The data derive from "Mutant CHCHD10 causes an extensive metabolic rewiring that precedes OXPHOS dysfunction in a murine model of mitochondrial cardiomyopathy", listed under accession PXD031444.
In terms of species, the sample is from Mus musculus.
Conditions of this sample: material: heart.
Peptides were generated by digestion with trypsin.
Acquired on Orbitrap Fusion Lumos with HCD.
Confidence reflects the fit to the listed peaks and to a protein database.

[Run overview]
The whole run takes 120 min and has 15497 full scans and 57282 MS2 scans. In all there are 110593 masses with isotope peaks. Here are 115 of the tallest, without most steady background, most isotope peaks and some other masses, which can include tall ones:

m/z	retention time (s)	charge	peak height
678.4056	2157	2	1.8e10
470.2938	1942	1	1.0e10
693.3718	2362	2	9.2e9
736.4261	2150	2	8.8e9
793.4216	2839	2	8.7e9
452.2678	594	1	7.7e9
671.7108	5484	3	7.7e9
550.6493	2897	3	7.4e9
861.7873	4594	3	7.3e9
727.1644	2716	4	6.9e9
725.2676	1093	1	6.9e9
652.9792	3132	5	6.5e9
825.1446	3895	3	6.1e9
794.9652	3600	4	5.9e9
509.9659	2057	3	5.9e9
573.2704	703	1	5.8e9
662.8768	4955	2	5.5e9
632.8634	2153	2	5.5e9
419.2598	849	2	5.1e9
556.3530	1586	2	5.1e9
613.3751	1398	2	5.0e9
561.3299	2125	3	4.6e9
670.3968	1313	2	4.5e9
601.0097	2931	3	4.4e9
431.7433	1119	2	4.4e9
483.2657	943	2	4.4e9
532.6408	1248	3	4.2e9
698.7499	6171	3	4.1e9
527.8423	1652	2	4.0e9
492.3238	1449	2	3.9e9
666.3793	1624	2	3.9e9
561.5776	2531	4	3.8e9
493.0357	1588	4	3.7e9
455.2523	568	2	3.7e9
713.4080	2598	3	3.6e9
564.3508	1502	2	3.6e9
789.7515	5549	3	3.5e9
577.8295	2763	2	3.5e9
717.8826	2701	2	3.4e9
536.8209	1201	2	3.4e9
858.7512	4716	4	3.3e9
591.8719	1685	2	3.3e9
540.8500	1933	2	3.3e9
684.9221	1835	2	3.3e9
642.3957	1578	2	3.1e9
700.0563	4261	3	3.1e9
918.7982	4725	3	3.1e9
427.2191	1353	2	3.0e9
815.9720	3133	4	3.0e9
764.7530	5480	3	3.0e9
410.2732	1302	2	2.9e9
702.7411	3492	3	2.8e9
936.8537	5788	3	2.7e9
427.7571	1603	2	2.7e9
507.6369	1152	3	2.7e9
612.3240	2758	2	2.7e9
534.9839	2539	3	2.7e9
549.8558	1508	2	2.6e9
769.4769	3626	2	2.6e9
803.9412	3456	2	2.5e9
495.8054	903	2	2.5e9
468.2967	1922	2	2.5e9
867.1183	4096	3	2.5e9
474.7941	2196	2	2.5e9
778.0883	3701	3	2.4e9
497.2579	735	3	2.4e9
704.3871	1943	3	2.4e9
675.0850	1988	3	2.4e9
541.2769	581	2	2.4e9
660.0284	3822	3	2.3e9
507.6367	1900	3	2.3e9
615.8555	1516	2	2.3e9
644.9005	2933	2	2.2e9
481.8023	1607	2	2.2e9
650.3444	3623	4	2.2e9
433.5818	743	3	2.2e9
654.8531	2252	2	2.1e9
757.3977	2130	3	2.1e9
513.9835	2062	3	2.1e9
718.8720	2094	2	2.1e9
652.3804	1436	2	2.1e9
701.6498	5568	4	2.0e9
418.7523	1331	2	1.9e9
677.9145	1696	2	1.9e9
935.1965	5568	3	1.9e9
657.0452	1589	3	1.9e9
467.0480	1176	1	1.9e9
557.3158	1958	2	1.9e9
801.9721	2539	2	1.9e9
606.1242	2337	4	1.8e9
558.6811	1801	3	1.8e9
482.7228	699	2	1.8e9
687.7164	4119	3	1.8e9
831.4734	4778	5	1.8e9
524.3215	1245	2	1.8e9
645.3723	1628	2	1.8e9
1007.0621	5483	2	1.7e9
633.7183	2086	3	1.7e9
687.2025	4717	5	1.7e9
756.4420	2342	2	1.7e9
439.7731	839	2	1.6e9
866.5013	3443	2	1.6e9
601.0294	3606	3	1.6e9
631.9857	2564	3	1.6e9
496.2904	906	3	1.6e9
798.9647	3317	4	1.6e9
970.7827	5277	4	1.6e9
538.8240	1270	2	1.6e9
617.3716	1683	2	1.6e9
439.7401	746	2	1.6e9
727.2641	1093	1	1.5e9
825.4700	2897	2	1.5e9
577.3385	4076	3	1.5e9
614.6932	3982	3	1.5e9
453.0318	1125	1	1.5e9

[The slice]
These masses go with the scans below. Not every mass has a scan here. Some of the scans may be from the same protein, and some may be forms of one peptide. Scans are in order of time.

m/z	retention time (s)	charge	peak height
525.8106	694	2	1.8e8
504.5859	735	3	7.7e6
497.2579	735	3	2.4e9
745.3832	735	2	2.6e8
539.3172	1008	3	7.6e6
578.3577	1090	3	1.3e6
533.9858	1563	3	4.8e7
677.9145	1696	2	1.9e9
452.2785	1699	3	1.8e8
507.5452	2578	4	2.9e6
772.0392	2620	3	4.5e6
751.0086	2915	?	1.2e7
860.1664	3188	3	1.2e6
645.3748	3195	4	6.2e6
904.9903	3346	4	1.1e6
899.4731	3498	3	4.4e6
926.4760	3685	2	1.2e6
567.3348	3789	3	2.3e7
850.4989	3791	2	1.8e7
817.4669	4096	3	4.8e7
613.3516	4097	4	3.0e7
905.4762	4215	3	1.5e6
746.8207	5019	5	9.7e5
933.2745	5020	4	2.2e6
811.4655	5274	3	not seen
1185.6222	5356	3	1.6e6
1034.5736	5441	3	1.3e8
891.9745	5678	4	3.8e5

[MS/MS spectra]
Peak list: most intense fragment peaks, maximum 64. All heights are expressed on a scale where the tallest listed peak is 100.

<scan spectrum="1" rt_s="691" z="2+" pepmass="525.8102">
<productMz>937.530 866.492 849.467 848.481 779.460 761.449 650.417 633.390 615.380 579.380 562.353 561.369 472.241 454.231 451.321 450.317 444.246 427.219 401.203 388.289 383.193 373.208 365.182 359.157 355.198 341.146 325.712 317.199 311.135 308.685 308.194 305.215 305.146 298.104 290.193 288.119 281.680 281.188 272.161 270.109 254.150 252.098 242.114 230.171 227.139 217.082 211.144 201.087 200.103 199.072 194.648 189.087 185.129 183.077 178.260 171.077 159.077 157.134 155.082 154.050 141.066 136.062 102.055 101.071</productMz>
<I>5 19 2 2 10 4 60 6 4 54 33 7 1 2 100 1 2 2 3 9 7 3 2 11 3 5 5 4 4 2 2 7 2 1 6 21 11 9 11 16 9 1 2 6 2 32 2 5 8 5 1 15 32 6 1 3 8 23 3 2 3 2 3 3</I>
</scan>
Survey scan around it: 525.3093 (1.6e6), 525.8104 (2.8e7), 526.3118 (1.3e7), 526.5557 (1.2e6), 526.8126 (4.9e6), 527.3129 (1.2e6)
What each peak is: y1 at 451.321; y2 at 579.380; y3 at 650.417; y4 at 779.460; y5 at 866.492; y6 at 937.530; b2 at 185.129; b3 at 272.161; b4 at 401.203; b5 at 472.241; y2-H2O at 561.369; y2-NH3 at 562.353; y3-NH3 at 633.390; y4-H2O at 761.449; y5-H2O at 848.481; y5-NH3 at 849.467; b3-H2O at 254.150; b4-H2O at 383.193; b5-H2O at 454.231; a2 at 157.134; a4 at 373.208; a5 at 444.246; int. AS-H2O at 141.066; int. AS at 159.077; int. EA-H2O at 183.077; int. SE-CO at 189.087; int. SE-H2O at 199.072; int. AQ at 200.103; int. EA at 201.087; int. SE at 217.082; int. ASE-H2O at 270.109; int. ASE at 288.119; int. ASEA at 359.157; imm Q at 101.071; imm E at 102.055; intact tag at 305.215
Interpretation: IASEAQK(tmtpro)
Match probability: 0.80
Also possible: LASEAQK(tmtpro) 0.15
Leucine and isoleucine cannot be told apart here.
Protein: Myosin-6 (Myh6, Q02566) (or a close relative)

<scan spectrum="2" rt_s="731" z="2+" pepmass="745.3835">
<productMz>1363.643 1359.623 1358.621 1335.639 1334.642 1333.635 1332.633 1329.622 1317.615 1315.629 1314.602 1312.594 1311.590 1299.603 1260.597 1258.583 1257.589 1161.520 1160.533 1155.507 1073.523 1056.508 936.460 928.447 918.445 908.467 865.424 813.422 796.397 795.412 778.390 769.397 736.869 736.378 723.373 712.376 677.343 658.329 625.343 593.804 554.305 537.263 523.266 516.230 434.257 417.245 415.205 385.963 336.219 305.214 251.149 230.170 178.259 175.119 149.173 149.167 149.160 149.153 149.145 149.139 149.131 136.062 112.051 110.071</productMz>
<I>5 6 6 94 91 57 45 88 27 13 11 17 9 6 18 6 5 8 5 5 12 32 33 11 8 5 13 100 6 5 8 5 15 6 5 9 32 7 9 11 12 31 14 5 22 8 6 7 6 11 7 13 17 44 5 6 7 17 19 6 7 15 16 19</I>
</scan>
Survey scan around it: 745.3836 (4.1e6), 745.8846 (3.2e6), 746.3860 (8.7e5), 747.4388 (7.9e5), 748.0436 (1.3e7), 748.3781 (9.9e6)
What each peak is: y1 at 175.119; y3 at 417.245; y4 at 554.305; y5 at 625.343; y6 at 712.376; y7 at 813.422; y8 at 928.447; y9 at 1056.508; b1 at 434.257; b3 at 677.343; b4 at 778.390; b5 at 865.424; b6 at 936.460; b7 at 1073.523; b7++ at 537.263; b8++ at 593.804; b9++ at 658.329; y7-H2O at 795.412; y7-NH3 at 796.397; b6-H2O at 918.445; a6 at 908.467; precursor-H2O++ at 736.378; precursor-NH3++ at 736.869; imm H at 110.071; intact tag at 305.214
Interpretation: (tmtpro)-EQDTSAHLER
Match probability: 0.99
Also possible: nothing close
Protein: Myosin-6 (Myh6, Q02566) (or a close relative)

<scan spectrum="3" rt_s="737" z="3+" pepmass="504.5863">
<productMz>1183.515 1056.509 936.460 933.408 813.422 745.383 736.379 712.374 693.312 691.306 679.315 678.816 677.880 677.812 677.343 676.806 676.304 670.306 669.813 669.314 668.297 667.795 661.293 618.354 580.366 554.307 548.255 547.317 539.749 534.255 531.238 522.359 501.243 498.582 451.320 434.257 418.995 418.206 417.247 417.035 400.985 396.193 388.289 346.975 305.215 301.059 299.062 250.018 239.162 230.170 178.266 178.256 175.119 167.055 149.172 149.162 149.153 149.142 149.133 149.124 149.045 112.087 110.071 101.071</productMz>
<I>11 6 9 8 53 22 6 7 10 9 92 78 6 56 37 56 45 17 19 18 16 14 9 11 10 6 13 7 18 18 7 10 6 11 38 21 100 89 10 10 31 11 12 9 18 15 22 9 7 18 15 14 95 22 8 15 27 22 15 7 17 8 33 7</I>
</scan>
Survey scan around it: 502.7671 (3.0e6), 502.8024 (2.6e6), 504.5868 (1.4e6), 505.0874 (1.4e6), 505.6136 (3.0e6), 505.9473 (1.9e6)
What each peak is: nothing assigned
Interpretation: no confident match

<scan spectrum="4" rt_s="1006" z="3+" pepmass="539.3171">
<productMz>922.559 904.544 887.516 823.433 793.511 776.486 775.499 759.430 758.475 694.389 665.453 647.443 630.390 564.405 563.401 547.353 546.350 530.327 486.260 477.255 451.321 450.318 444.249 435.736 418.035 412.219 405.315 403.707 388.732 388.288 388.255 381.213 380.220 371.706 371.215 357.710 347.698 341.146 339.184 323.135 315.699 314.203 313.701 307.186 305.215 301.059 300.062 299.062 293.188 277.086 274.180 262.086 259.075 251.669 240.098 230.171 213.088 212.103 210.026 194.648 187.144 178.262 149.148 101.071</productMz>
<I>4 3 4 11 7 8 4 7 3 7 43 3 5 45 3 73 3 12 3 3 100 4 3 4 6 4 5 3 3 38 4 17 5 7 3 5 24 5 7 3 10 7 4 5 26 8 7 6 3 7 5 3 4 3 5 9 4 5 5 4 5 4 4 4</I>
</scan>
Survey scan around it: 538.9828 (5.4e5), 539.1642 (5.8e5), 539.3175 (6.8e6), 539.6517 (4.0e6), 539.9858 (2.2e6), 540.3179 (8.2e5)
What each peak is: y1 at 451.321; y2 at 564.405; y3 at 665.453; y4 at 793.511; y5 at 922.559; b2 at 547.353; b2++ at 274.180; b3 at 694.389; b3++ at 347.698; b4 at 823.433; b4++ at 412.219; y3-H2O at 647.443; y4-H2O at 775.499; y4-NH3 at 776.486; y4-H2O++ at 388.255; y5-H2O at 904.544; b2-NH3 at 530.327; b3-CH4SO at 630.390; b3-NH3++ at 339.184; b4-CH4SO at 759.430; b4-NH3++ at 403.707; a1 at 405.315; int. M(ox)E-H2O at 259.075; int. NM(ox) at 262.086; int. M(ox)E at 277.086; imm Q at 101.071; intact tag at 305.215
Interpretation: K(tmtpro)NM(ox)EQTIK(tmtpro)
Match probability: 0.70
Also possible: (tmtpro)-KNM(ox)EQTIK(tmtpro) 0.20
The peaks do not settle the modification site.
Protein: Myosin-6 (Myh6, Q02566) (or a close relative)

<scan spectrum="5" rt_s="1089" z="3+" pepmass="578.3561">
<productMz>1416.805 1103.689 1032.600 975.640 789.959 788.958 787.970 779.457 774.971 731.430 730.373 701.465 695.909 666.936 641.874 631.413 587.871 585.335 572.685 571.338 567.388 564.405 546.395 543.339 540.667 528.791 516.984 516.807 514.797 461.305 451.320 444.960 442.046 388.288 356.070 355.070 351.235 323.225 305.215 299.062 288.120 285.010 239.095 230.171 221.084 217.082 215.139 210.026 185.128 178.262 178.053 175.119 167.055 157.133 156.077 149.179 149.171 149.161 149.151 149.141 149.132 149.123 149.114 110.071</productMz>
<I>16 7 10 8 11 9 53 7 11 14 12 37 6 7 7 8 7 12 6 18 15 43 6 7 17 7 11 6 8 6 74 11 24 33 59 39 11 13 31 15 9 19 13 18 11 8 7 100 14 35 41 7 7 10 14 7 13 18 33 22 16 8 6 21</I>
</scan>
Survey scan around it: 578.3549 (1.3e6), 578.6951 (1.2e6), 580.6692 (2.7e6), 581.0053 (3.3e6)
What each peak is: y1 at 451.320; y2 at 564.405; y3 at 701.465; y3++ at 351.235; y4++ at 567.388; y5++ at 631.413; y6++ at 666.936; y8++ at 774.971; y8+++ at 516.984; y9+++ at 540.667; b2 at 185.128; b7 at 1032.600; b7++ at 516.807; b8++ at 585.335; b9++ at 641.874; y2-H2O at 546.395; a2 at 157.133; precursor-NH3+++ at 572.685; int. ASE at 288.120; imm H at 110.071; intact tag at 305.215
Interpretation: IASEAQK(tmtpro)HLK(tmtpro)
Match probability: 0.99
Also possible: nothing close
Protein: Myosin-6 (Myh6, Q02566)

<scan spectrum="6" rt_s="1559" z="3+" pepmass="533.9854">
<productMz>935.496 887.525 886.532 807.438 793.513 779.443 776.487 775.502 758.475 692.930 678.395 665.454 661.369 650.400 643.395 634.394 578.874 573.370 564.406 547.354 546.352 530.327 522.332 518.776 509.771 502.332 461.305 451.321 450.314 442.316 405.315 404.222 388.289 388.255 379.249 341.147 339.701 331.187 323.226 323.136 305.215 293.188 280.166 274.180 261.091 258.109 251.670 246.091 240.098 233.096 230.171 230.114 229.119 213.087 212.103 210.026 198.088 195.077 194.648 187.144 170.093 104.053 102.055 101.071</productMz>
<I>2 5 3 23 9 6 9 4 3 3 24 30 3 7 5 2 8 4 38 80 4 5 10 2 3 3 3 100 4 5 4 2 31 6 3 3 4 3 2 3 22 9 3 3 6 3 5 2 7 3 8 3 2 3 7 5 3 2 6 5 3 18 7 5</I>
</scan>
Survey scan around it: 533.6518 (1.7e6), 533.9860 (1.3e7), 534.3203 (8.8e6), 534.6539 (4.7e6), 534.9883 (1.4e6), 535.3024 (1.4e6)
What each peak is: y1 at 451.321; y2 at 564.406; y3 at 665.454; y4 at 793.513; b2 at 547.354; b2++ at 274.180; b3 at 678.395; b3++ at 339.701; b4 at 807.438; b4++ at 404.222; b5 at 935.496; b6++ at 518.776; y4-H2O at 775.502; y4-NH3 at 776.487; y4-H2O++ at 388.255; b2-NH3 at 530.327; b3-NH3 at 661.369; b3-NH3++ at 331.187; b6-H2O++ at 509.771; a1 at 405.315; a3 at 650.400; a4 at 779.443; int. QT-H2O at 212.103; int. QT at 230.114; int. ME-CO at 233.096; int. EQ-H2O at 240.098; int. NM at 246.091; int. EQ at 258.109; int. ME at 261.091; imm Q at 101.071; imm E at 102.055; imm M at 104.053; intact tag at 305.215
Interpretation: K(tmtpro)NMEQTIK(tmtpro)
Match probability: 0.75
Also possible: (tmtpro)-KNMEQTIK(tmtpro) 0.10
The peaks do not settle the modification site.
Protein: Myosin-6 (Myh6, Q02566) (or a close relative)

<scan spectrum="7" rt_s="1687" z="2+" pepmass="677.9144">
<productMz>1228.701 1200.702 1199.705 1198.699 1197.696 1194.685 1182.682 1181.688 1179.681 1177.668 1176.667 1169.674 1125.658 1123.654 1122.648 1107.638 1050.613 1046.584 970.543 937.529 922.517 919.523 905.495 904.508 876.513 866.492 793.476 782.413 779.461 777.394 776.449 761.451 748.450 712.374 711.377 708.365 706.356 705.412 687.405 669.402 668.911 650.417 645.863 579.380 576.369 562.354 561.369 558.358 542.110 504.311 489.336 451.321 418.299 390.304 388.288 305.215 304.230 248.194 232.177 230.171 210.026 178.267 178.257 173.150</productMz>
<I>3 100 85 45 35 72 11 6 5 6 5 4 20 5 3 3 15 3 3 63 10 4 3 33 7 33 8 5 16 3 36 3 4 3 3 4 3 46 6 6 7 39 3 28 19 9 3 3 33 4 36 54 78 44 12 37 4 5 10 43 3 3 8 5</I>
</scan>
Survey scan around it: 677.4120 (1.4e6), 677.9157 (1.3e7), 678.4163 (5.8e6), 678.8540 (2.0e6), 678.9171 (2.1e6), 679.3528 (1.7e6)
What each peak is: y1 at 451.321; y2 at 579.380; y3 at 650.417; y4 at 779.461; y5 at 866.492; y6 at 937.529; b1 at 418.299; b2 at 489.336; b3 at 576.369; b4 at 705.412; b5 at 776.449; b6 at 904.508; y2-H2O at 561.369; y2-NH3 at 562.354; y4-H2O at 761.451; y6-H2O at 919.523; b3-H2O at 558.358; b4-H2O at 687.405; a1 at 390.304; a5 at 748.450; a6 at 876.513; precursor-H2O++ at 668.911; precursor-NH3++ at 669.402; intact tag at 305.215
Interpretation: (tmtpro)-IASEAQK(tmtpro)
Match probability: 0.75
Also possible: (tmtpro)-LASEAQK(tmtpro) 0.25
Leucine and isoleucine cannot be told apart here.
Protein: Myosin-6 (Myh6, Q02566) (or a close relative)

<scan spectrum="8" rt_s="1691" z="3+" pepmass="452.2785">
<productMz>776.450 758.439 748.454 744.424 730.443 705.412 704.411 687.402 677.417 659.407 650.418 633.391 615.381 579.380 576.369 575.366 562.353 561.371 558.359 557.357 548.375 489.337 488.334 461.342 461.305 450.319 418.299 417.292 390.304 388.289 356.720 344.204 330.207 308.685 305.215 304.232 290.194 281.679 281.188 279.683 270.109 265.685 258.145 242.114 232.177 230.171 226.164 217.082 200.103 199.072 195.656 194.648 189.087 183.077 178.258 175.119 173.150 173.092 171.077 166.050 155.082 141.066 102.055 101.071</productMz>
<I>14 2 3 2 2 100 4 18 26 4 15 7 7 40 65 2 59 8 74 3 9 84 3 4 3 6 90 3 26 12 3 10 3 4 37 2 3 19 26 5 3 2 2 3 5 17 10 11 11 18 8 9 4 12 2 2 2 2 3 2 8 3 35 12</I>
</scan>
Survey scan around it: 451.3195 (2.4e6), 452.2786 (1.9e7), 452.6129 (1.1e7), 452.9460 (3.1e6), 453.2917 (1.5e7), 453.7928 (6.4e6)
What each peak is: y1++ at 226.164; y2 at 579.380; y2++ at 290.194; y3 at 650.418; b1 at 418.299; b2 at 489.337; b3 at 576.369; b4 at 705.412; b5 at 776.450; y2-H2O at 561.371; y2-NH3 at 562.353; y2-NH3++ at 281.679; y3-NH3 at 633.391; b3-H2O at 558.359; b4-H2O at 687.402; b5-H2O at 758.439; a1 at 390.304; a2 at 461.342; a3 at 548.375; a4 at 677.417; a5 at 748.454; int. SE-CO at 189.087; int. SE-H2O at 199.072; int. AQ at 200.103; int. SE at 217.082; imm Q at 101.071; imm E at 102.055; intact tag at 305.215
Interpretation: (tmtpro)-IASEAQK(tmtpro)
Match probability: 0.70
Also possible: (tmtpro)-LASEAQK(tmtpro) 0.25
Leucine and isoleucine cannot be told apart here.
Protein: Myosin-6 (Myh6, Q02566) (or a close relative)

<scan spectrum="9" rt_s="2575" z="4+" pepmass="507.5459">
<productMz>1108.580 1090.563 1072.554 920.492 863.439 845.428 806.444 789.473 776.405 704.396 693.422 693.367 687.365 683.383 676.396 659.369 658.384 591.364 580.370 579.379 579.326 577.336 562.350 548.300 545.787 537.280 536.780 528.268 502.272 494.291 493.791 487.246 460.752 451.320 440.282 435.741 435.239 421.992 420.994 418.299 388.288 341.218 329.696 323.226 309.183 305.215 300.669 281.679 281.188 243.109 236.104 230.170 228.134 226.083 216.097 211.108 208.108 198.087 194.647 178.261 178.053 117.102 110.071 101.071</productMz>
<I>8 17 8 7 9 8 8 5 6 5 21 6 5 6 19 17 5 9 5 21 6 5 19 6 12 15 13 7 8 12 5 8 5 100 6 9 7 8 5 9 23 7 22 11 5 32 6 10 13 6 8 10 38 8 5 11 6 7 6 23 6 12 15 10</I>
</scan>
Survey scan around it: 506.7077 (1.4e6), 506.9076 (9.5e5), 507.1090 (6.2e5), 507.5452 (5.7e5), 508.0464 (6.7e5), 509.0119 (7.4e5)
What each peak is: y1 at 451.320; y2 at 579.379; y3 at 693.422; b2 at 228.134; b3 at 341.218; b5 at 591.364; b8 at 920.492; b8++ at 460.752; b10 at 1108.580; y2-NH3 at 562.350; y2-NH3++ at 281.679; y3-NH3 at 676.396; y4-NH3 at 789.473; b2-NH3 at 211.108; b9-H2O++ at 502.272; b10-H2O at 1090.563; b10-H2O++ at 545.787; b12-NH3++ at 659.369; int. SQ-H2O at 198.087; int. SQ at 216.097; int. QN at 243.109; imm Q at 101.071; imm H at 110.071; intact tag at 305.215
Interpretation: VQLLHSQNTSLINQK(tmtpro)
Match probability: 0.99
Also possible: nothing close
Protein: Myosin-6 (Myh6, Q02566) (or a close relative)

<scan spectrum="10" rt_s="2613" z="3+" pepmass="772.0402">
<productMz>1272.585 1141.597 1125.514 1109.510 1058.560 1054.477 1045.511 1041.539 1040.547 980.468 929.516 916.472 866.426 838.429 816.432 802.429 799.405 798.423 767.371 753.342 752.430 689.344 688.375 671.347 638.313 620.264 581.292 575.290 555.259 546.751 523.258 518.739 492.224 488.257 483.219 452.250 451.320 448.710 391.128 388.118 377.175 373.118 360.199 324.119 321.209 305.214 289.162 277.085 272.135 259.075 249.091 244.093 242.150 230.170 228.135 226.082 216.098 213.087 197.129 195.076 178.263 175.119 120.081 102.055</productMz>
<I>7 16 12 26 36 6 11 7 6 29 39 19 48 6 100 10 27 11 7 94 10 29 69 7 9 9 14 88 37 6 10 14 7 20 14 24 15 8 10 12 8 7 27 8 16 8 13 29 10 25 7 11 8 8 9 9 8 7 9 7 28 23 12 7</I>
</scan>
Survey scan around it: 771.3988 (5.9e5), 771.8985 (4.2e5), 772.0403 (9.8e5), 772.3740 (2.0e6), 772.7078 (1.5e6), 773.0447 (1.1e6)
What each peak is: y1 at 175.119; y2 at 289.162; y3 at 360.199; y4 at 488.257; y5 at 575.290; y6 at 688.375; y7 at 816.432; y8 at 929.516; y9 at 1058.560; b1 at 452.250; b2 at 581.292; b3 at 638.313; b4 at 753.342; b5 at 866.426; b6 at 980.468; b7 at 1109.510; y2-NH3 at 272.135; y6-NH3 at 671.347; y7-H2O at 798.423; y7-NH3 at 799.405; y9-H2O at 1040.547; y9-NH3 at 1041.539; y10-CH4SO at 1141.597; b4-CH4SO at 689.344; b5-CH4SO at 802.429; b6-CH4SO at 916.472; b7-CH4SO at 1045.511; a5 at 838.429; int. SQ at 216.098; int. NE-H2O at 226.082; int. LN at 228.135; int. IQ at 242.150; int. NE at 244.093; int. EM(ox)-CO at 249.091; int. EM(ox)-H2O at 259.075; int. EM(ox) at 277.085; int. NEM(ox)-H2O at 373.118; int. NEM(ox) at 391.128; imm E at 102.055; intact tag at 305.214
Interpretation: (tmtpro)-M(ox)EGDLNEM(ox)EIQLSQANR
Match probability: 0.99
Also possible: nothing close
Protein: Myosin-6 (Myh6, Q02566)
Likely also present: (tmtpro)-SC(cam)TNESAAFVQAM(ox)M(ox)K(tmtpro) (3+, m/z 772.38): y1 at 451.320; b4 at 767.371; b7 at 1054.477; b8 at 1125.514; b9 at 1272.585

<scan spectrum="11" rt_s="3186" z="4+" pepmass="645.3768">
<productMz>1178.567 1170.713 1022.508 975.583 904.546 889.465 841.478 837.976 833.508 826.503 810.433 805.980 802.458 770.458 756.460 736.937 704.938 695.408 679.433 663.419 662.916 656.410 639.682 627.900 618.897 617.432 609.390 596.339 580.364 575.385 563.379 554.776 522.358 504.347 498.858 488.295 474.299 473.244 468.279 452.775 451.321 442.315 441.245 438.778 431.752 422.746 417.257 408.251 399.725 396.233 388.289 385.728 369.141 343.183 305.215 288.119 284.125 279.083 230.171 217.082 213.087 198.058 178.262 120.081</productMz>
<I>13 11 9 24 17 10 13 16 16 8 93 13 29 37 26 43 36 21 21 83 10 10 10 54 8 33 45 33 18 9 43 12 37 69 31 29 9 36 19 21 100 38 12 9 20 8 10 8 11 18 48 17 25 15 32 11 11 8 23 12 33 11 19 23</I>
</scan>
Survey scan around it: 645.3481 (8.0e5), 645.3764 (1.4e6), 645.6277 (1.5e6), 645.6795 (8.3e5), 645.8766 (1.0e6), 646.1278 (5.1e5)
What each peak is: y1 at 451.321; y2++ at 442.315; y3++ at 498.858; y4++ at 563.379; y5++ at 627.900; y6++ at 663.419; y7++ at 736.937; y8++ at 802.458; y9++ at 837.976; b2 at 504.347; b3 at 617.432; b5 at 833.508; b5++ at 417.257; b6 at 904.546; b6++ at 452.775; b7 at 975.583; b7++ at 488.295; y5-H2O++ at 618.897; y7-CH4SO++ at 704.938; y8-CH4SO++ at 770.458; y9-CH4SO++ at 805.980; b5-H2O++ at 408.251; int. TD at 217.082; int. MM(ox) at 279.083; int. TDA at 288.119; intact tag at 305.215
Interpretation: K(tmtpro)AITDAAMM(ox)AEELK(tmtpro)K(tmtpro)
Match probability: 0.95
Also possible: nothing close
Protein: Myosin-6 (Myh6, Q02566) (or a close relative)

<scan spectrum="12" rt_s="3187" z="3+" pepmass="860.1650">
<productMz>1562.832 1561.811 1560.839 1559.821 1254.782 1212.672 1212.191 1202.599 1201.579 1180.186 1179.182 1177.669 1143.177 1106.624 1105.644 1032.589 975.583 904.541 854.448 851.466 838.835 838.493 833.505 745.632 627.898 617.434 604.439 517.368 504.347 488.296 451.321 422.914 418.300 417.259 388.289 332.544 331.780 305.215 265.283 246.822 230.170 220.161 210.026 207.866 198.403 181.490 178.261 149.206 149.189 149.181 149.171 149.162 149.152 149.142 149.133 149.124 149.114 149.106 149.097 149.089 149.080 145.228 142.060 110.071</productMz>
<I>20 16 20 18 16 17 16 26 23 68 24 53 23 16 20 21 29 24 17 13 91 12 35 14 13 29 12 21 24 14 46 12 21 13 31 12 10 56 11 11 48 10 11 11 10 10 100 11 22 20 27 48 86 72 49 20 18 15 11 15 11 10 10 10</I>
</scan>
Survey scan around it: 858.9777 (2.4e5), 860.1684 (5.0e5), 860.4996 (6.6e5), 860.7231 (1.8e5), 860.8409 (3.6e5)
The same neutral mass as scan 11, at another charge and at about the same time. Shared peaks include scan 11's b3, b5, b5++, b6, b7, b7++, y1 and y5++.
What each peak is: y1 at 451.321; y5 at 1254.782; y5++ at 627.898; b2 at 504.347; b3 at 617.434; b5 at 833.505; b5++ at 417.259; b6 at 904.541; b7 at 975.583; b7++ at 488.296; b8 at 1106.624; precursor-CH4SO+++ at 838.835; intact tag at 305.215
Interpretation: K(tmtpro)AITDAAMM(ox)AEELK(tmtpro)K(tmtpro)
Match probability: 0.75
Also possible: K(tmtpro)AITDAAM(ox)MAEELK(tmtpro)K(tmtpro) 0.10
The peaks do not settle the modification site.
Protein: Myosin-6 (Myh6, Q02566) (or a close relative)

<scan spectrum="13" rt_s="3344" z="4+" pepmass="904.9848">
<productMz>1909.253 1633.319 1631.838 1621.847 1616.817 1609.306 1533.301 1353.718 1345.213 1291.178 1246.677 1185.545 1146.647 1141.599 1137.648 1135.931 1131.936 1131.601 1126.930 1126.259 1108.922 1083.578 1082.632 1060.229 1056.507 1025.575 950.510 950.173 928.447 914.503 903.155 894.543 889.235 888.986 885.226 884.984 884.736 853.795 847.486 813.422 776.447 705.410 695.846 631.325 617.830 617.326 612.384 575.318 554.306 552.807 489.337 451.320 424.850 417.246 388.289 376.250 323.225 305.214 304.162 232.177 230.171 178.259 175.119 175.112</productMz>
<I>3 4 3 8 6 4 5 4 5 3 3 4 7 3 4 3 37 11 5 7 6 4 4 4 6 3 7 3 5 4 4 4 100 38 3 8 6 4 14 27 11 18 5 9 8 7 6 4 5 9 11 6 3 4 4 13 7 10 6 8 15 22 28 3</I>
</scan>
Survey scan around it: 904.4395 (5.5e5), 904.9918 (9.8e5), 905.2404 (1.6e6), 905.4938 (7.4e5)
Compared with scan 2, the neutral mass is about 2127.16 Da heavier. Shared peaks include scan 2's y1, y3, y4, y7, y8 and y9.
What each peak is: y1 at 175.119; y2 at 304.162; y3 at 417.246; y4 at 554.306; y7 at 813.422; y8 at 928.447; y9 at 1056.507; y10 at 1185.545; y12++ at 1025.575; y14++ at 1146.647; y16++ at 1246.677; b1 at 376.250; b2 at 489.337; b4 at 705.410; b5 at 776.447; b6 at 847.486; y14-H2O++ at 1137.648; precursor-CH4SO++++ at 888.986; intact tag at 305.214; precursor-CH4SO++++ isotope at 889.235
Interpretation: (tmtpro)-AITDAAMM(ox)AEELK(tmtpro)K(tmtpro)EQDTSAHLER
Match probability: 0.50
Also possible: (tmtpro)-AITDAAM(ox)MAEELK(tmtpro)K(tmtpro)EQDTSAHLER 0.45
The peaks do not settle the modification site.
Protein: Myosin-6 (Myh6, Q02566) (or a close relative)

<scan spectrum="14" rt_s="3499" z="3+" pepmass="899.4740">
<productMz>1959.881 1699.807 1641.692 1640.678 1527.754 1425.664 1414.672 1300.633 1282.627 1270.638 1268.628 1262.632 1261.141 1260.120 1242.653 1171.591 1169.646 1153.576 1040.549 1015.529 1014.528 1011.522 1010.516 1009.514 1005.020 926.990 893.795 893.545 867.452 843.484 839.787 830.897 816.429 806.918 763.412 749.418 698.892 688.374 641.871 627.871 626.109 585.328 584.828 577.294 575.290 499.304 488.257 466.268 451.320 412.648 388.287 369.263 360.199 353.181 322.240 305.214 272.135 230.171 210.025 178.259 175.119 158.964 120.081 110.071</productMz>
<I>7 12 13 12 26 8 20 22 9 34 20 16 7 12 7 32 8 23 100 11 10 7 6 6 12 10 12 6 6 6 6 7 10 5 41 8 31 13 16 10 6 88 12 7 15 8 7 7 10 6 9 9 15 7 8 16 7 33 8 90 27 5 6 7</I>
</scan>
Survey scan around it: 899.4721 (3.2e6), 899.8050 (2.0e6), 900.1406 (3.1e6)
Against scan 10, the neutral mass is about 382.30 Da heavier. Shared peaks include scan 10's y1, y3, y4, y5, y6 and y7.
What each peak is: y1 at 175.119; y3 at 360.199; y4 at 488.257; y5 at 575.290; y6 at 688.374; y7 at 816.429; y9 at 1040.549; y10 at 1171.591; y11 at 1300.633; y12 at 1414.672; y13 at 1527.754; y15 at 1699.807; y17 at 1959.881; b1++ at 369.263; b3++ at 499.304; b5 at 1169.646; b5++ at 585.328; b6++ at 641.871; b7++ at 698.892; b8++ at 763.412; b12++ at 1005.020; y2-NH3 at 272.135; y10-H2O at 1153.576; y10-H2O++ at 577.294; y11-H2O at 1282.627; precursor-NH3+++ at 893.795; int. E(-h2o)IQ at 353.181; int. E(-h2o)IQL at 466.268; intact tag at 305.214
Interpretation: (tmtpro)-K(tmtpro)MEGDLNEME(-h2o)IQLSQANR
Match probability: 0.90
Also possible: nothing close
Protein: Myosin-6 (Myh6, Q02566)

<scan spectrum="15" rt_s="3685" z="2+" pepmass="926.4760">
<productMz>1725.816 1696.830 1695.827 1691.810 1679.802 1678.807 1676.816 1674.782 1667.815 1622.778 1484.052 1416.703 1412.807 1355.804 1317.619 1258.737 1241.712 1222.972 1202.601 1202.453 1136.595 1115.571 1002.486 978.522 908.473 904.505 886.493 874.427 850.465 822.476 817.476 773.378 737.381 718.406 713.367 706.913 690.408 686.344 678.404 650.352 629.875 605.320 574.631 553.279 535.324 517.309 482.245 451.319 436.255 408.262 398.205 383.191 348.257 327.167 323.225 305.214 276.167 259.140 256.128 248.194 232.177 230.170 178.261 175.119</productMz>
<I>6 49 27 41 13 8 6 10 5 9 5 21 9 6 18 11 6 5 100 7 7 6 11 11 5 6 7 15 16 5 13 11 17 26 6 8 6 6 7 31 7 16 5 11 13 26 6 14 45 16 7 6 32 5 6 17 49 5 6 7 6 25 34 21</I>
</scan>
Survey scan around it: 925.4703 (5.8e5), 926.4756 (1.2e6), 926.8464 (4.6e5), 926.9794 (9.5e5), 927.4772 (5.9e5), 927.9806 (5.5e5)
What each peak is: y1 at 175.119; y2 at 276.167; y6 at 686.344; y7 at 773.378; y8 at 874.427; y9 at 1002.486; y10 at 1115.571; y11 at 1202.601; y12 at 1317.619; y13 at 1416.703; b1 at 436.255; b2 at 535.324; b3 at 650.352; b4 at 737.381; b5 at 850.465; b6 at 978.522; y2-NH3 at 259.140; b2-H2O at 517.309; a1 at 408.262; a5 at 822.476; intact tag at 305.214
Interpretation: (tmtpro)-MVDSLQTSLD(-h2o)AETR
Match probability: 0.50
Also possible: (tmtpro)-MVDSLQTSLDAE(-h2o)TR 0.30
The peaks do not settle the modification site.
Protein: Myosin-6 (Myh6, Q02566) (or a close relative)

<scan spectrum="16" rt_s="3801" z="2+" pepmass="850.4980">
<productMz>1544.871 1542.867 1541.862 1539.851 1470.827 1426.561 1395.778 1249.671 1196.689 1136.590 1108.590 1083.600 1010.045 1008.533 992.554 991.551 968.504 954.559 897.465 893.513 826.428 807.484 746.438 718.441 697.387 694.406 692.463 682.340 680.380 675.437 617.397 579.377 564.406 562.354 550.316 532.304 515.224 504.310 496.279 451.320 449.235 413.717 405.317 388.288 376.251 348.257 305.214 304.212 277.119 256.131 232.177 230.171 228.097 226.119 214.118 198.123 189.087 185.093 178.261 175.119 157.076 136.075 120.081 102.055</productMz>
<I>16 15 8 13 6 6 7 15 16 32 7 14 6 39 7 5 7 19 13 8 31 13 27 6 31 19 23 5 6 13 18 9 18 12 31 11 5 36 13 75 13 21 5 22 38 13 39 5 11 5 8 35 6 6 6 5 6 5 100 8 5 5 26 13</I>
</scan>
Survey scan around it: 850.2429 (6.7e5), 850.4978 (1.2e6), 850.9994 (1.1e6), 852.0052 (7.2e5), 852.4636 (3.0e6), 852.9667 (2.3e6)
What each peak is: y1 at 451.320; y2 at 564.406; y3 at 692.463; y4 at 807.484; y5 at 954.559; y6 at 1083.600; y7 at 1196.689; b1 at 376.251; b2 at 504.310; b3 at 617.397; b4 at 746.438; b5 at 893.513; b6 at 1008.533; b7 at 1136.590; b8 at 1249.671; y3-NH3 at 675.437; a1 at 348.257; a4 at 718.441; a7 at 1108.590; int. EF at 277.119; imm E at 102.055; imm F at 120.081; intact tag at 305.214
Interpretation: (tmtpro)-AQLEFN(deam)QIK(tmtpro)
Match probability: 0.99
Also possible: nothing close
Protein: Myosin-6 (Myh6, Q02566) (or a close relative)

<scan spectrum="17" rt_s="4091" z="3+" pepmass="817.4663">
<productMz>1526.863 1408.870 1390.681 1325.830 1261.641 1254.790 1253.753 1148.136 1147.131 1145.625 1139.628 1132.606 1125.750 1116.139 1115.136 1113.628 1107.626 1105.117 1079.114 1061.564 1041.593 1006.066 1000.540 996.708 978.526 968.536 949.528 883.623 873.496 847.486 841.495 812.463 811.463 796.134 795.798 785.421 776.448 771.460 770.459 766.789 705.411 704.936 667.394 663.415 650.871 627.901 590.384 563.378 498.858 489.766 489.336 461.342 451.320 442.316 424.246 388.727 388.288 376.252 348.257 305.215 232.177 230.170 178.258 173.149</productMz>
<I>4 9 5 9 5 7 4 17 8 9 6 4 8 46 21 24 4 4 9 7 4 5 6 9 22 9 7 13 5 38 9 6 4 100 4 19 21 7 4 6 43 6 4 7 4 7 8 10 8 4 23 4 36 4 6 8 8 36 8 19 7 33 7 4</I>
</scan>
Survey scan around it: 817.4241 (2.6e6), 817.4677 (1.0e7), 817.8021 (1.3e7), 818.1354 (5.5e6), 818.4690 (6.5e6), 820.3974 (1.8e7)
Against scan 11, the neutral mass is about 128.10 Da lighter. The peaks in common include scan 11's y1, y2++, y3++, y4++, y5++ and y6++. Moved by the same mass: that scan's b2 to 376.252 (b1 here), b3 to 489.336 (b2 here), b5 to 705.411 (b4 here), b6 to 776.448 (b5 here), b7 to 847.486 (b6 here).
What each peak is: y1 at 451.320; y2 at 883.623; y2++ at 442.316; y3 at 996.708; y3++ at 498.858; y4 at 1125.750; y4++ at 563.378; y5 at 1254.790; y5++ at 627.901; y6 at 1325.830; y6++ at 663.415; y10++ at 873.496; b1 at 376.252; b2 at 489.336; b3 at 590.384; b4 at 705.411; b5 at 776.448; b6 at 847.486; b7 at 978.526; b13++ at 1000.540; y7-CH4SO at 1408.870; y10-CH4SO++ at 841.495; b8-CH4SO at 1061.564; b9-CH4SO at 1132.606; b10-CH4SO at 1261.641; b11-CH4SO at 1390.681; a1 at 348.257; a2 at 461.342; precursor-CH4SO+++ at 796.134; precursor-H2O+++ at 811.463; intact tag at 305.215
Interpretation: (tmtpro)-AITDAAMM(ox)AEELK(tmtpro)K(tmtpro)
Match probability: 0.99
Also possible: nothing close
Protein: Myosin-6 (Myh6, Q02566) (or a close relative)

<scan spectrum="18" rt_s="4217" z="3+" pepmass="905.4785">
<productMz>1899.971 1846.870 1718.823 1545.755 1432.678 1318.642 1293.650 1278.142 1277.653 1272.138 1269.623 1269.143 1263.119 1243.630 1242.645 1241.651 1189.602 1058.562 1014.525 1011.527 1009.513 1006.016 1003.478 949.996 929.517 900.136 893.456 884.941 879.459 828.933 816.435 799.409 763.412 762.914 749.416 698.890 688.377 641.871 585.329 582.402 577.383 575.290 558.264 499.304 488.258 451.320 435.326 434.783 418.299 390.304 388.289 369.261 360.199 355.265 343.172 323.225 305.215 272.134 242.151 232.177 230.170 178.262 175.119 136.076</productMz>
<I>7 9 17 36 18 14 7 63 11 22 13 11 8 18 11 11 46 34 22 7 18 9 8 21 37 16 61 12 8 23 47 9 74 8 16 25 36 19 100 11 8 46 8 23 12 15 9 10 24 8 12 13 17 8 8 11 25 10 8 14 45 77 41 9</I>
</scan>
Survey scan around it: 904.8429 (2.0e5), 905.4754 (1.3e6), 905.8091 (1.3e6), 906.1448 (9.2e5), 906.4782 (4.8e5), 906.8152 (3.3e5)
Compared with scan 14, the neutral mass is about 18.01 Da heavier. The peaks in common include that scan's b7++, b8++, y1, y3, y4, y5, y6 and y7. Moved by the same mass: that scan's y9 to 1058.562, y10 to 1189.602, y11 to 1318.642, y12 to 1432.678.
What each peak is: y1 at 175.119; y3 at 360.199; y4 at 488.258; y5 at 575.290; y6 at 688.377; y7 at 816.435; y8 at 929.517; y9 at 1058.562; y10 at 1189.602; y11 at 1318.642; y12 at 1432.678; y16 at 1846.870; b1++ at 369.261; b2++ at 434.783; b3++ at 499.304; b5++ at 585.329; b6++ at 641.871; b7++ at 698.890; b8++ at 763.412; b9++ at 828.933; b10++ at 893.456; b11++ at 949.996; y2-NH3 at 272.134; y3-NH3 at 343.172; y5-NH3 at 558.264; y7-NH3 at 799.409; b10-NH3++ at 884.941; int. IQ at 242.151; intact tag at 305.215
Interpretation: (tmtpro)-K(tmtpro)MEGDLNEMEIQLSQANR
Match probability: 0.99
Also possible: nothing close
Protein: Myosin-6 (Myh6, Q02566)

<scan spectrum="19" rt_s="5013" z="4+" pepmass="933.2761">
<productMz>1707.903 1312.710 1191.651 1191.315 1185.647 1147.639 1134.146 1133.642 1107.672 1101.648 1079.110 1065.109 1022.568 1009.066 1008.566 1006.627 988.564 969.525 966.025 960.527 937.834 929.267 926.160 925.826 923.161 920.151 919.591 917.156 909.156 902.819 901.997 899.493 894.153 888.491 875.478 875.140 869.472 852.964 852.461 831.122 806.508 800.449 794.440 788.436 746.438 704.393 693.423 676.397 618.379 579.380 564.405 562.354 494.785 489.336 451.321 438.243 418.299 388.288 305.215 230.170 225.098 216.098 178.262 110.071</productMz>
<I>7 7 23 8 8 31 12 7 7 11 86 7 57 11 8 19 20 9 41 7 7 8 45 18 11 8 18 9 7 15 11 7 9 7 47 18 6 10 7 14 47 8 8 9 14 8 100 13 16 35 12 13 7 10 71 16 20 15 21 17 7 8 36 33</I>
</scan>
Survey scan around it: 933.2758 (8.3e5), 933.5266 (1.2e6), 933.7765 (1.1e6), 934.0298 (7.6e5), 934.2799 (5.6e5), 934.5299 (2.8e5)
Against scan 9, this peptide measures about 1702.92 Da heavier. The peaks in common include scan 9's y1, y2 and y3.
What each peak is: y1 at 451.321; y2 at 579.380; y3 at 693.423; y4 at 806.508; y5 at 919.591; y6 at 1006.627; y7 at 1107.672; y15+++ at 676.397; y18+++ at 800.449; b1 at 418.299; b2 at 489.336; b3 at 618.379; b4 at 746.438; b5 at 875.478; b6 at 988.564; b7 at 1101.648; b12++ at 852.461; b13++ at 901.997; b14++ at 966.025; b15++ at 1022.568; b16++ at 1079.110; b17++ at 1147.639; b18+++ at 794.440; b20+++ at 875.140; b22+++ at 937.834; y2-NH3 at 562.354; y18-NH3++ at 1191.651; int. SQ at 216.098; int. HS at 225.098; imm H at 110.071; intact tag at 305.215; b12++ isotope at 852.964
Interpretation: (tmtpro)-LAEQELIETSERVQLLHSQNTSLINQK(tmtpro)
Match probability: 0.99
Also possible: nothing close
Protein: Myosin-6 (Myh6, Q02566) (or a close relative)

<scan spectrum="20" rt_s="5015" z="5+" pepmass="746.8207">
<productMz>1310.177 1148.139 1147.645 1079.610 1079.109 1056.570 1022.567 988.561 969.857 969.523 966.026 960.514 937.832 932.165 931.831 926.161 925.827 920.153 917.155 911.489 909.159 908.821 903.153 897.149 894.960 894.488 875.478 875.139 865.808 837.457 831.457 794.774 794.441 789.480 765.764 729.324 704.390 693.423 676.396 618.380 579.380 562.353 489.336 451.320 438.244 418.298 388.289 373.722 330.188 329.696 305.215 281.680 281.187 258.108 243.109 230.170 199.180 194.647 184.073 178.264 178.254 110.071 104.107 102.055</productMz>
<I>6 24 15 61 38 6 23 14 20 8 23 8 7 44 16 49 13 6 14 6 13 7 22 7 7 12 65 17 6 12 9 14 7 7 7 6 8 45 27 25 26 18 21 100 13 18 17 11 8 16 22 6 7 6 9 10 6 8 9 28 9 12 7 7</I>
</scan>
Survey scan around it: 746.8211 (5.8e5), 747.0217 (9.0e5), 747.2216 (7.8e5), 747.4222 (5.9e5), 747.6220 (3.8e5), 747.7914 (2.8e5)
The same neutral mass as scan 19, in a different charge state and at about the same time. Shared peaks include scan 19's b17++, b18+++, b20+++, b22+++, y1, y2, y3 and y15+++.
What each peak is: y1 at 451.320; y2 at 579.380; y3 at 693.423; y15+++ at 676.396; b1 at 418.298; b2 at 489.336; b3 at 618.380; b5 at 875.478; b6 at 988.561; b14++ at 966.026; b15++ at 1022.567; b16++ at 1079.109; b17++ at 1147.645; b18+++ at 794.441; b20+++ at 875.139; b21+++ at 908.821; b22+++ at 937.832; y2-NH3 at 562.353; y2-NH3++ at 281.680; y4-NH3 at 789.480; y17-NH3++ at 1148.139; int. QN at 243.109; int. EQ at 258.108; imm E at 102.055; imm H at 110.071; intact tag at 305.215; b18+++ isotope at 794.774; b21+++ isotope at 909.159; b16++ isotope at 1079.610
Interpretation: (tmtpro)-LAEQELIETSERVQLLHSQNTSLINQK(tmtpro)
Match probability: 0.99
Also possible: nothing close
Protein: Myosin-6 (Myh6, Q02566) (or a close relative)

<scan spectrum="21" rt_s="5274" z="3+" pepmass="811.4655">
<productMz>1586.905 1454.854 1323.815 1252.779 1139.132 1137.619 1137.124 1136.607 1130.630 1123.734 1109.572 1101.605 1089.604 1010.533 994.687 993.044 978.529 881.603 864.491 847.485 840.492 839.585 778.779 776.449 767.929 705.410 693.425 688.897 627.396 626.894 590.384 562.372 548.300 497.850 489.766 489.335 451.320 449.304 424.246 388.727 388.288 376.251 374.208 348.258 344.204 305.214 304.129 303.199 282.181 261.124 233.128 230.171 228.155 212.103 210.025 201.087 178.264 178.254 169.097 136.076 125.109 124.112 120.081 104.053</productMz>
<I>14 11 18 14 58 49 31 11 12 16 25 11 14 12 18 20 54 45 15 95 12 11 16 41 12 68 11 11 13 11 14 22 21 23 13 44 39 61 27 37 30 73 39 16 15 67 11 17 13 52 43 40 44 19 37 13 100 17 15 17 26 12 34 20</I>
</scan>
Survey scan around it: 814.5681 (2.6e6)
What each peak is: y1 at 451.320; y7 at 1454.854; y10++ at 864.491; b1 at 376.251; b2 at 489.335; b3 at 590.384; b4 at 705.410; b5 at 776.449; b6 at 847.485; b7 at 978.529; a1 at 348.258; imm M at 104.053; intact tag at 305.214
Interpretation: (tmtpro)-AITDAAMM(ox)AE(-h2o)ELK(tmtpro)K(tmtpro)
Match probability: 0.45
Also possible: (tmtpro)-AITDAAMM(ox)AEE(-h2o)LK(tmtpro)K(tmtpro) 0.45
The peaks do not settle the modification site.
Protein: Myosin-6 (Myh6, Q02566) (or a close relative)

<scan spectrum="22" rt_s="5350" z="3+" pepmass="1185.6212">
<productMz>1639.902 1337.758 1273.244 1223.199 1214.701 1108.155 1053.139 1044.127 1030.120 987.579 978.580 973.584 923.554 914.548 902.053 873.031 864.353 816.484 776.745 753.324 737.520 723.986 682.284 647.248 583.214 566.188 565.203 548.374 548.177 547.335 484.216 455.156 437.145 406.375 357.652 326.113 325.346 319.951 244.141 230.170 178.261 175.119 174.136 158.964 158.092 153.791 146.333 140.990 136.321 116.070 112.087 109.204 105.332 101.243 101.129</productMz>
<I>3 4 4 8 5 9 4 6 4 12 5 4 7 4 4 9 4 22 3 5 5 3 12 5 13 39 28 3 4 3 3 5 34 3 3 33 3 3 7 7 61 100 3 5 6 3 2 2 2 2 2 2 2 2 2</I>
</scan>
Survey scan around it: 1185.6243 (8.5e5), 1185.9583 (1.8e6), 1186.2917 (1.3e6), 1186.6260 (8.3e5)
What each peak is: y1 at 175.119; y2 at 326.113; y3 at 455.156; y4 at 583.214; y5 at 682.284; y6 at 753.324; b1 at 737.520; b6++ at 816.484; b7++ at 873.031; b8++ at 923.554; b9++ at 987.579; b10++ at 1044.127; b11++ at 1108.155; b13++ at 1223.199; y1-NH3 at 158.092; y3-H2O at 437.145; y4-H2O at 565.203; y4-NH3 at 566.188; y7-H2O at 864.353; b8-H2O++ at 914.548; b9-H2O++ at 978.580; b13-NH3++ at 1214.701; imm R-NH3 at 112.087
Interpretation: (tmtpro)-K(tmtpro)K(tmtpro)MESDLTQLQTEVEEAVQEC(triox)R
Match probability: 0.90
Also possible: nothing close
Protein: Myosin-6 (Myh6, Q02566)

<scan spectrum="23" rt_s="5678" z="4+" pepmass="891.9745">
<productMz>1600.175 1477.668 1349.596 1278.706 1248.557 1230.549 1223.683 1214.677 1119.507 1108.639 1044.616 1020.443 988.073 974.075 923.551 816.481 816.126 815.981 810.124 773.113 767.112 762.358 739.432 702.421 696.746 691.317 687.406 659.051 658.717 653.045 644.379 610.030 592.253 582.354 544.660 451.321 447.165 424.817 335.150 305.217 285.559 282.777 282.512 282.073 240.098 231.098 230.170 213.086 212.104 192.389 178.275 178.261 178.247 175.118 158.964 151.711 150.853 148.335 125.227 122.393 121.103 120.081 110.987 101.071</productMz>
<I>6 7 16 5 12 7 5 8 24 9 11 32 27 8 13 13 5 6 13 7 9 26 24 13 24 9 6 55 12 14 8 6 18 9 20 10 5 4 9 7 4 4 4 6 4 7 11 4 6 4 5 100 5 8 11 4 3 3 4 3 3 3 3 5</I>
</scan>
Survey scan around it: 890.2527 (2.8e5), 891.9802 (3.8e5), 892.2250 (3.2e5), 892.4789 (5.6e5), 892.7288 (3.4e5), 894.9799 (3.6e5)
Relative to scan 22, the neutral mass is about 10.03 Da heavier. Recurring here: that scan's b6++, b8++ and y1.
What each peak is: y1 at 175.118; y2 at 335.150; y4 at 592.253; y5 at 691.317; y6 at 762.358; y8 at 1020.443; y9 at 1119.507; y10 at 1248.557; y11 at 1349.596; y12 at 1477.668; b6++ at 816.481; b6+++ at 544.660; b7+++ at 582.354; b8++ at 923.551; b9++ at 988.073; b9+++ at 659.051; b10++ at 1044.616; b10+++ at 696.746; b11++ at 1108.639; b11+++ at 739.432; b12+++ at 773.113; b13++ at 1223.683; b13+++ at 816.126; y3-NH3 at 447.165; y10-H2O at 1230.549; b13-H2O++ at 1214.677; int. TQ(deam)-H2O at 213.086; int. TQ(deam) at 231.098; imm Q at 101.071; intact tag at 305.217
Interpretation: (tmtpro)-K(tmtpro)K(tmtpro)MESDLTQ(deam)LQTEVEEAVQEC(cam)R
Match probability: 0.98
Also possible: nothing close
Protein: Myosin-6 (Myh6, Q02566)

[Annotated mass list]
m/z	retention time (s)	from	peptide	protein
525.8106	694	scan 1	IASEAQK(tmtpro) (I or L uncertain)	Myh6 (or a close relative)
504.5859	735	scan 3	no label	-
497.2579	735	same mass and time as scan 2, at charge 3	(tmtpro)-EQDTSAHLER	Myh6 (or a close relative)
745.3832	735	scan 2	(tmtpro)-EQDTSAHLER	Myh6 (or a close relative)
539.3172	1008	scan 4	K(tmtpro)NM(ox)EQTIK(tmtpro) (site uncertain)	Myh6 (or a close relative)
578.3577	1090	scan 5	IASEAQK(tmtpro)HLK(tmtpro)	Myh6
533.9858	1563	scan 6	K(tmtpro)NMEQTIK(tmtpro) (site uncertain)	Myh6 (or a close relative)
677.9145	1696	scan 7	(tmtpro)-IASEAQK(tmtpro) (I or L uncertain)	Myh6 (or a close relative)
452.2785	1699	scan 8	(tmtpro)-IASEAQK(tmtpro) (I or L uncertain)	Myh6 (or a close relative)
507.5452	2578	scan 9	VQLLHSQNTSLINQK(tmtpro)	Myh6 (or a close relative)
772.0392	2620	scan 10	(tmtpro)-M(ox)EGDLNEM(ox)EIQLSQANR	Myh6
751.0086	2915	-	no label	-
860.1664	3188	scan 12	K(tmtpro)AITDAAMM(ox)AEELK(tmtpro)K(tmtpro) (site uncertain)	Myh6 (or a close relative)
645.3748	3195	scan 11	K(tmtpro)AITDAAMM(ox)AEELK(tmtpro)K(tmtpro)	Myh6 (or a close relative)
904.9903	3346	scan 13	(tmtpro)-AITDAAMM(ox)AEELK(tmtpro)K(tmtpro)EQDTSAHLER (site uncertain)	Myh6 (or a close relative)
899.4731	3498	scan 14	(tmtpro)-K(tmtpro)MEGDLNEME(-h2o)IQLSQANR	Myh6
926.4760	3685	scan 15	(tmtpro)-MVDSLQTSLD(-h2o)AETR (site uncertain)	Myh6 (or a close relative)
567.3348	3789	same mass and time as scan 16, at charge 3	(tmtpro)-AQLEFN(deam)QIK(tmtpro)	Myh6 (or a close relative)
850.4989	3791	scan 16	(tmtpro)-AQLEFN(deam)QIK(tmtpro)	Myh6 (or a close relative)
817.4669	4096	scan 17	(tmtpro)-AITDAAMM(ox)AEELK(tmtpro)K(tmtpro)	Myh6 (or a close relative)
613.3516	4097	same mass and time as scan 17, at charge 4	(tmtpro)-AITDAAMM(ox)AEELK(tmtpro)K(tmtpro)	Myh6 (or a close relative)
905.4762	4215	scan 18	(tmtpro)-K(tmtpro)MEGDLNEMEIQLSQANR	Myh6
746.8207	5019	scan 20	(tmtpro)-LAEQELIETSERVQLLHSQNTSLINQK(tmtpro)	Myh6 (or a close relative)
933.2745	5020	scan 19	(tmtpro)-LAEQELIETSERVQLLHSQNTSLINQK(tmtpro)	Myh6 (or a close relative)
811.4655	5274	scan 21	(tmtpro)-AITDAAMM(ox)AE(-h2o)ELK(tmtpro)K(tmtpro) (site uncertain)	Myh6 (or a close relative)
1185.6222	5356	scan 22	(tmtpro)-K(tmtpro)K(tmtpro)MESDLTQLQTEVEEAVQEC(triox)R	Myh6
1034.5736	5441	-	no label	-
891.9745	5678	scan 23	(tmtpro)-K(tmtpro)K(tmtpro)MESDLTQ(deam)LQTEVEEAVQEC(cam)R	Myh6

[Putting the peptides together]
- Scans 1, 2, 4, 5, 6, 7, 8, 9, 10, 11, 12, 13, 14, 15, 16, 17, 18, 19, 20, 21, 22 and 23: 14 peptides of Myosin-6 (Myh6, Q02566). These scans cover residues 1563-1571, 1595-1608, 1619-1646, 1703-1751, 1759-1783 and 1786-1793 of its 1938 residues. 10 of the peptides could also come from a close relative.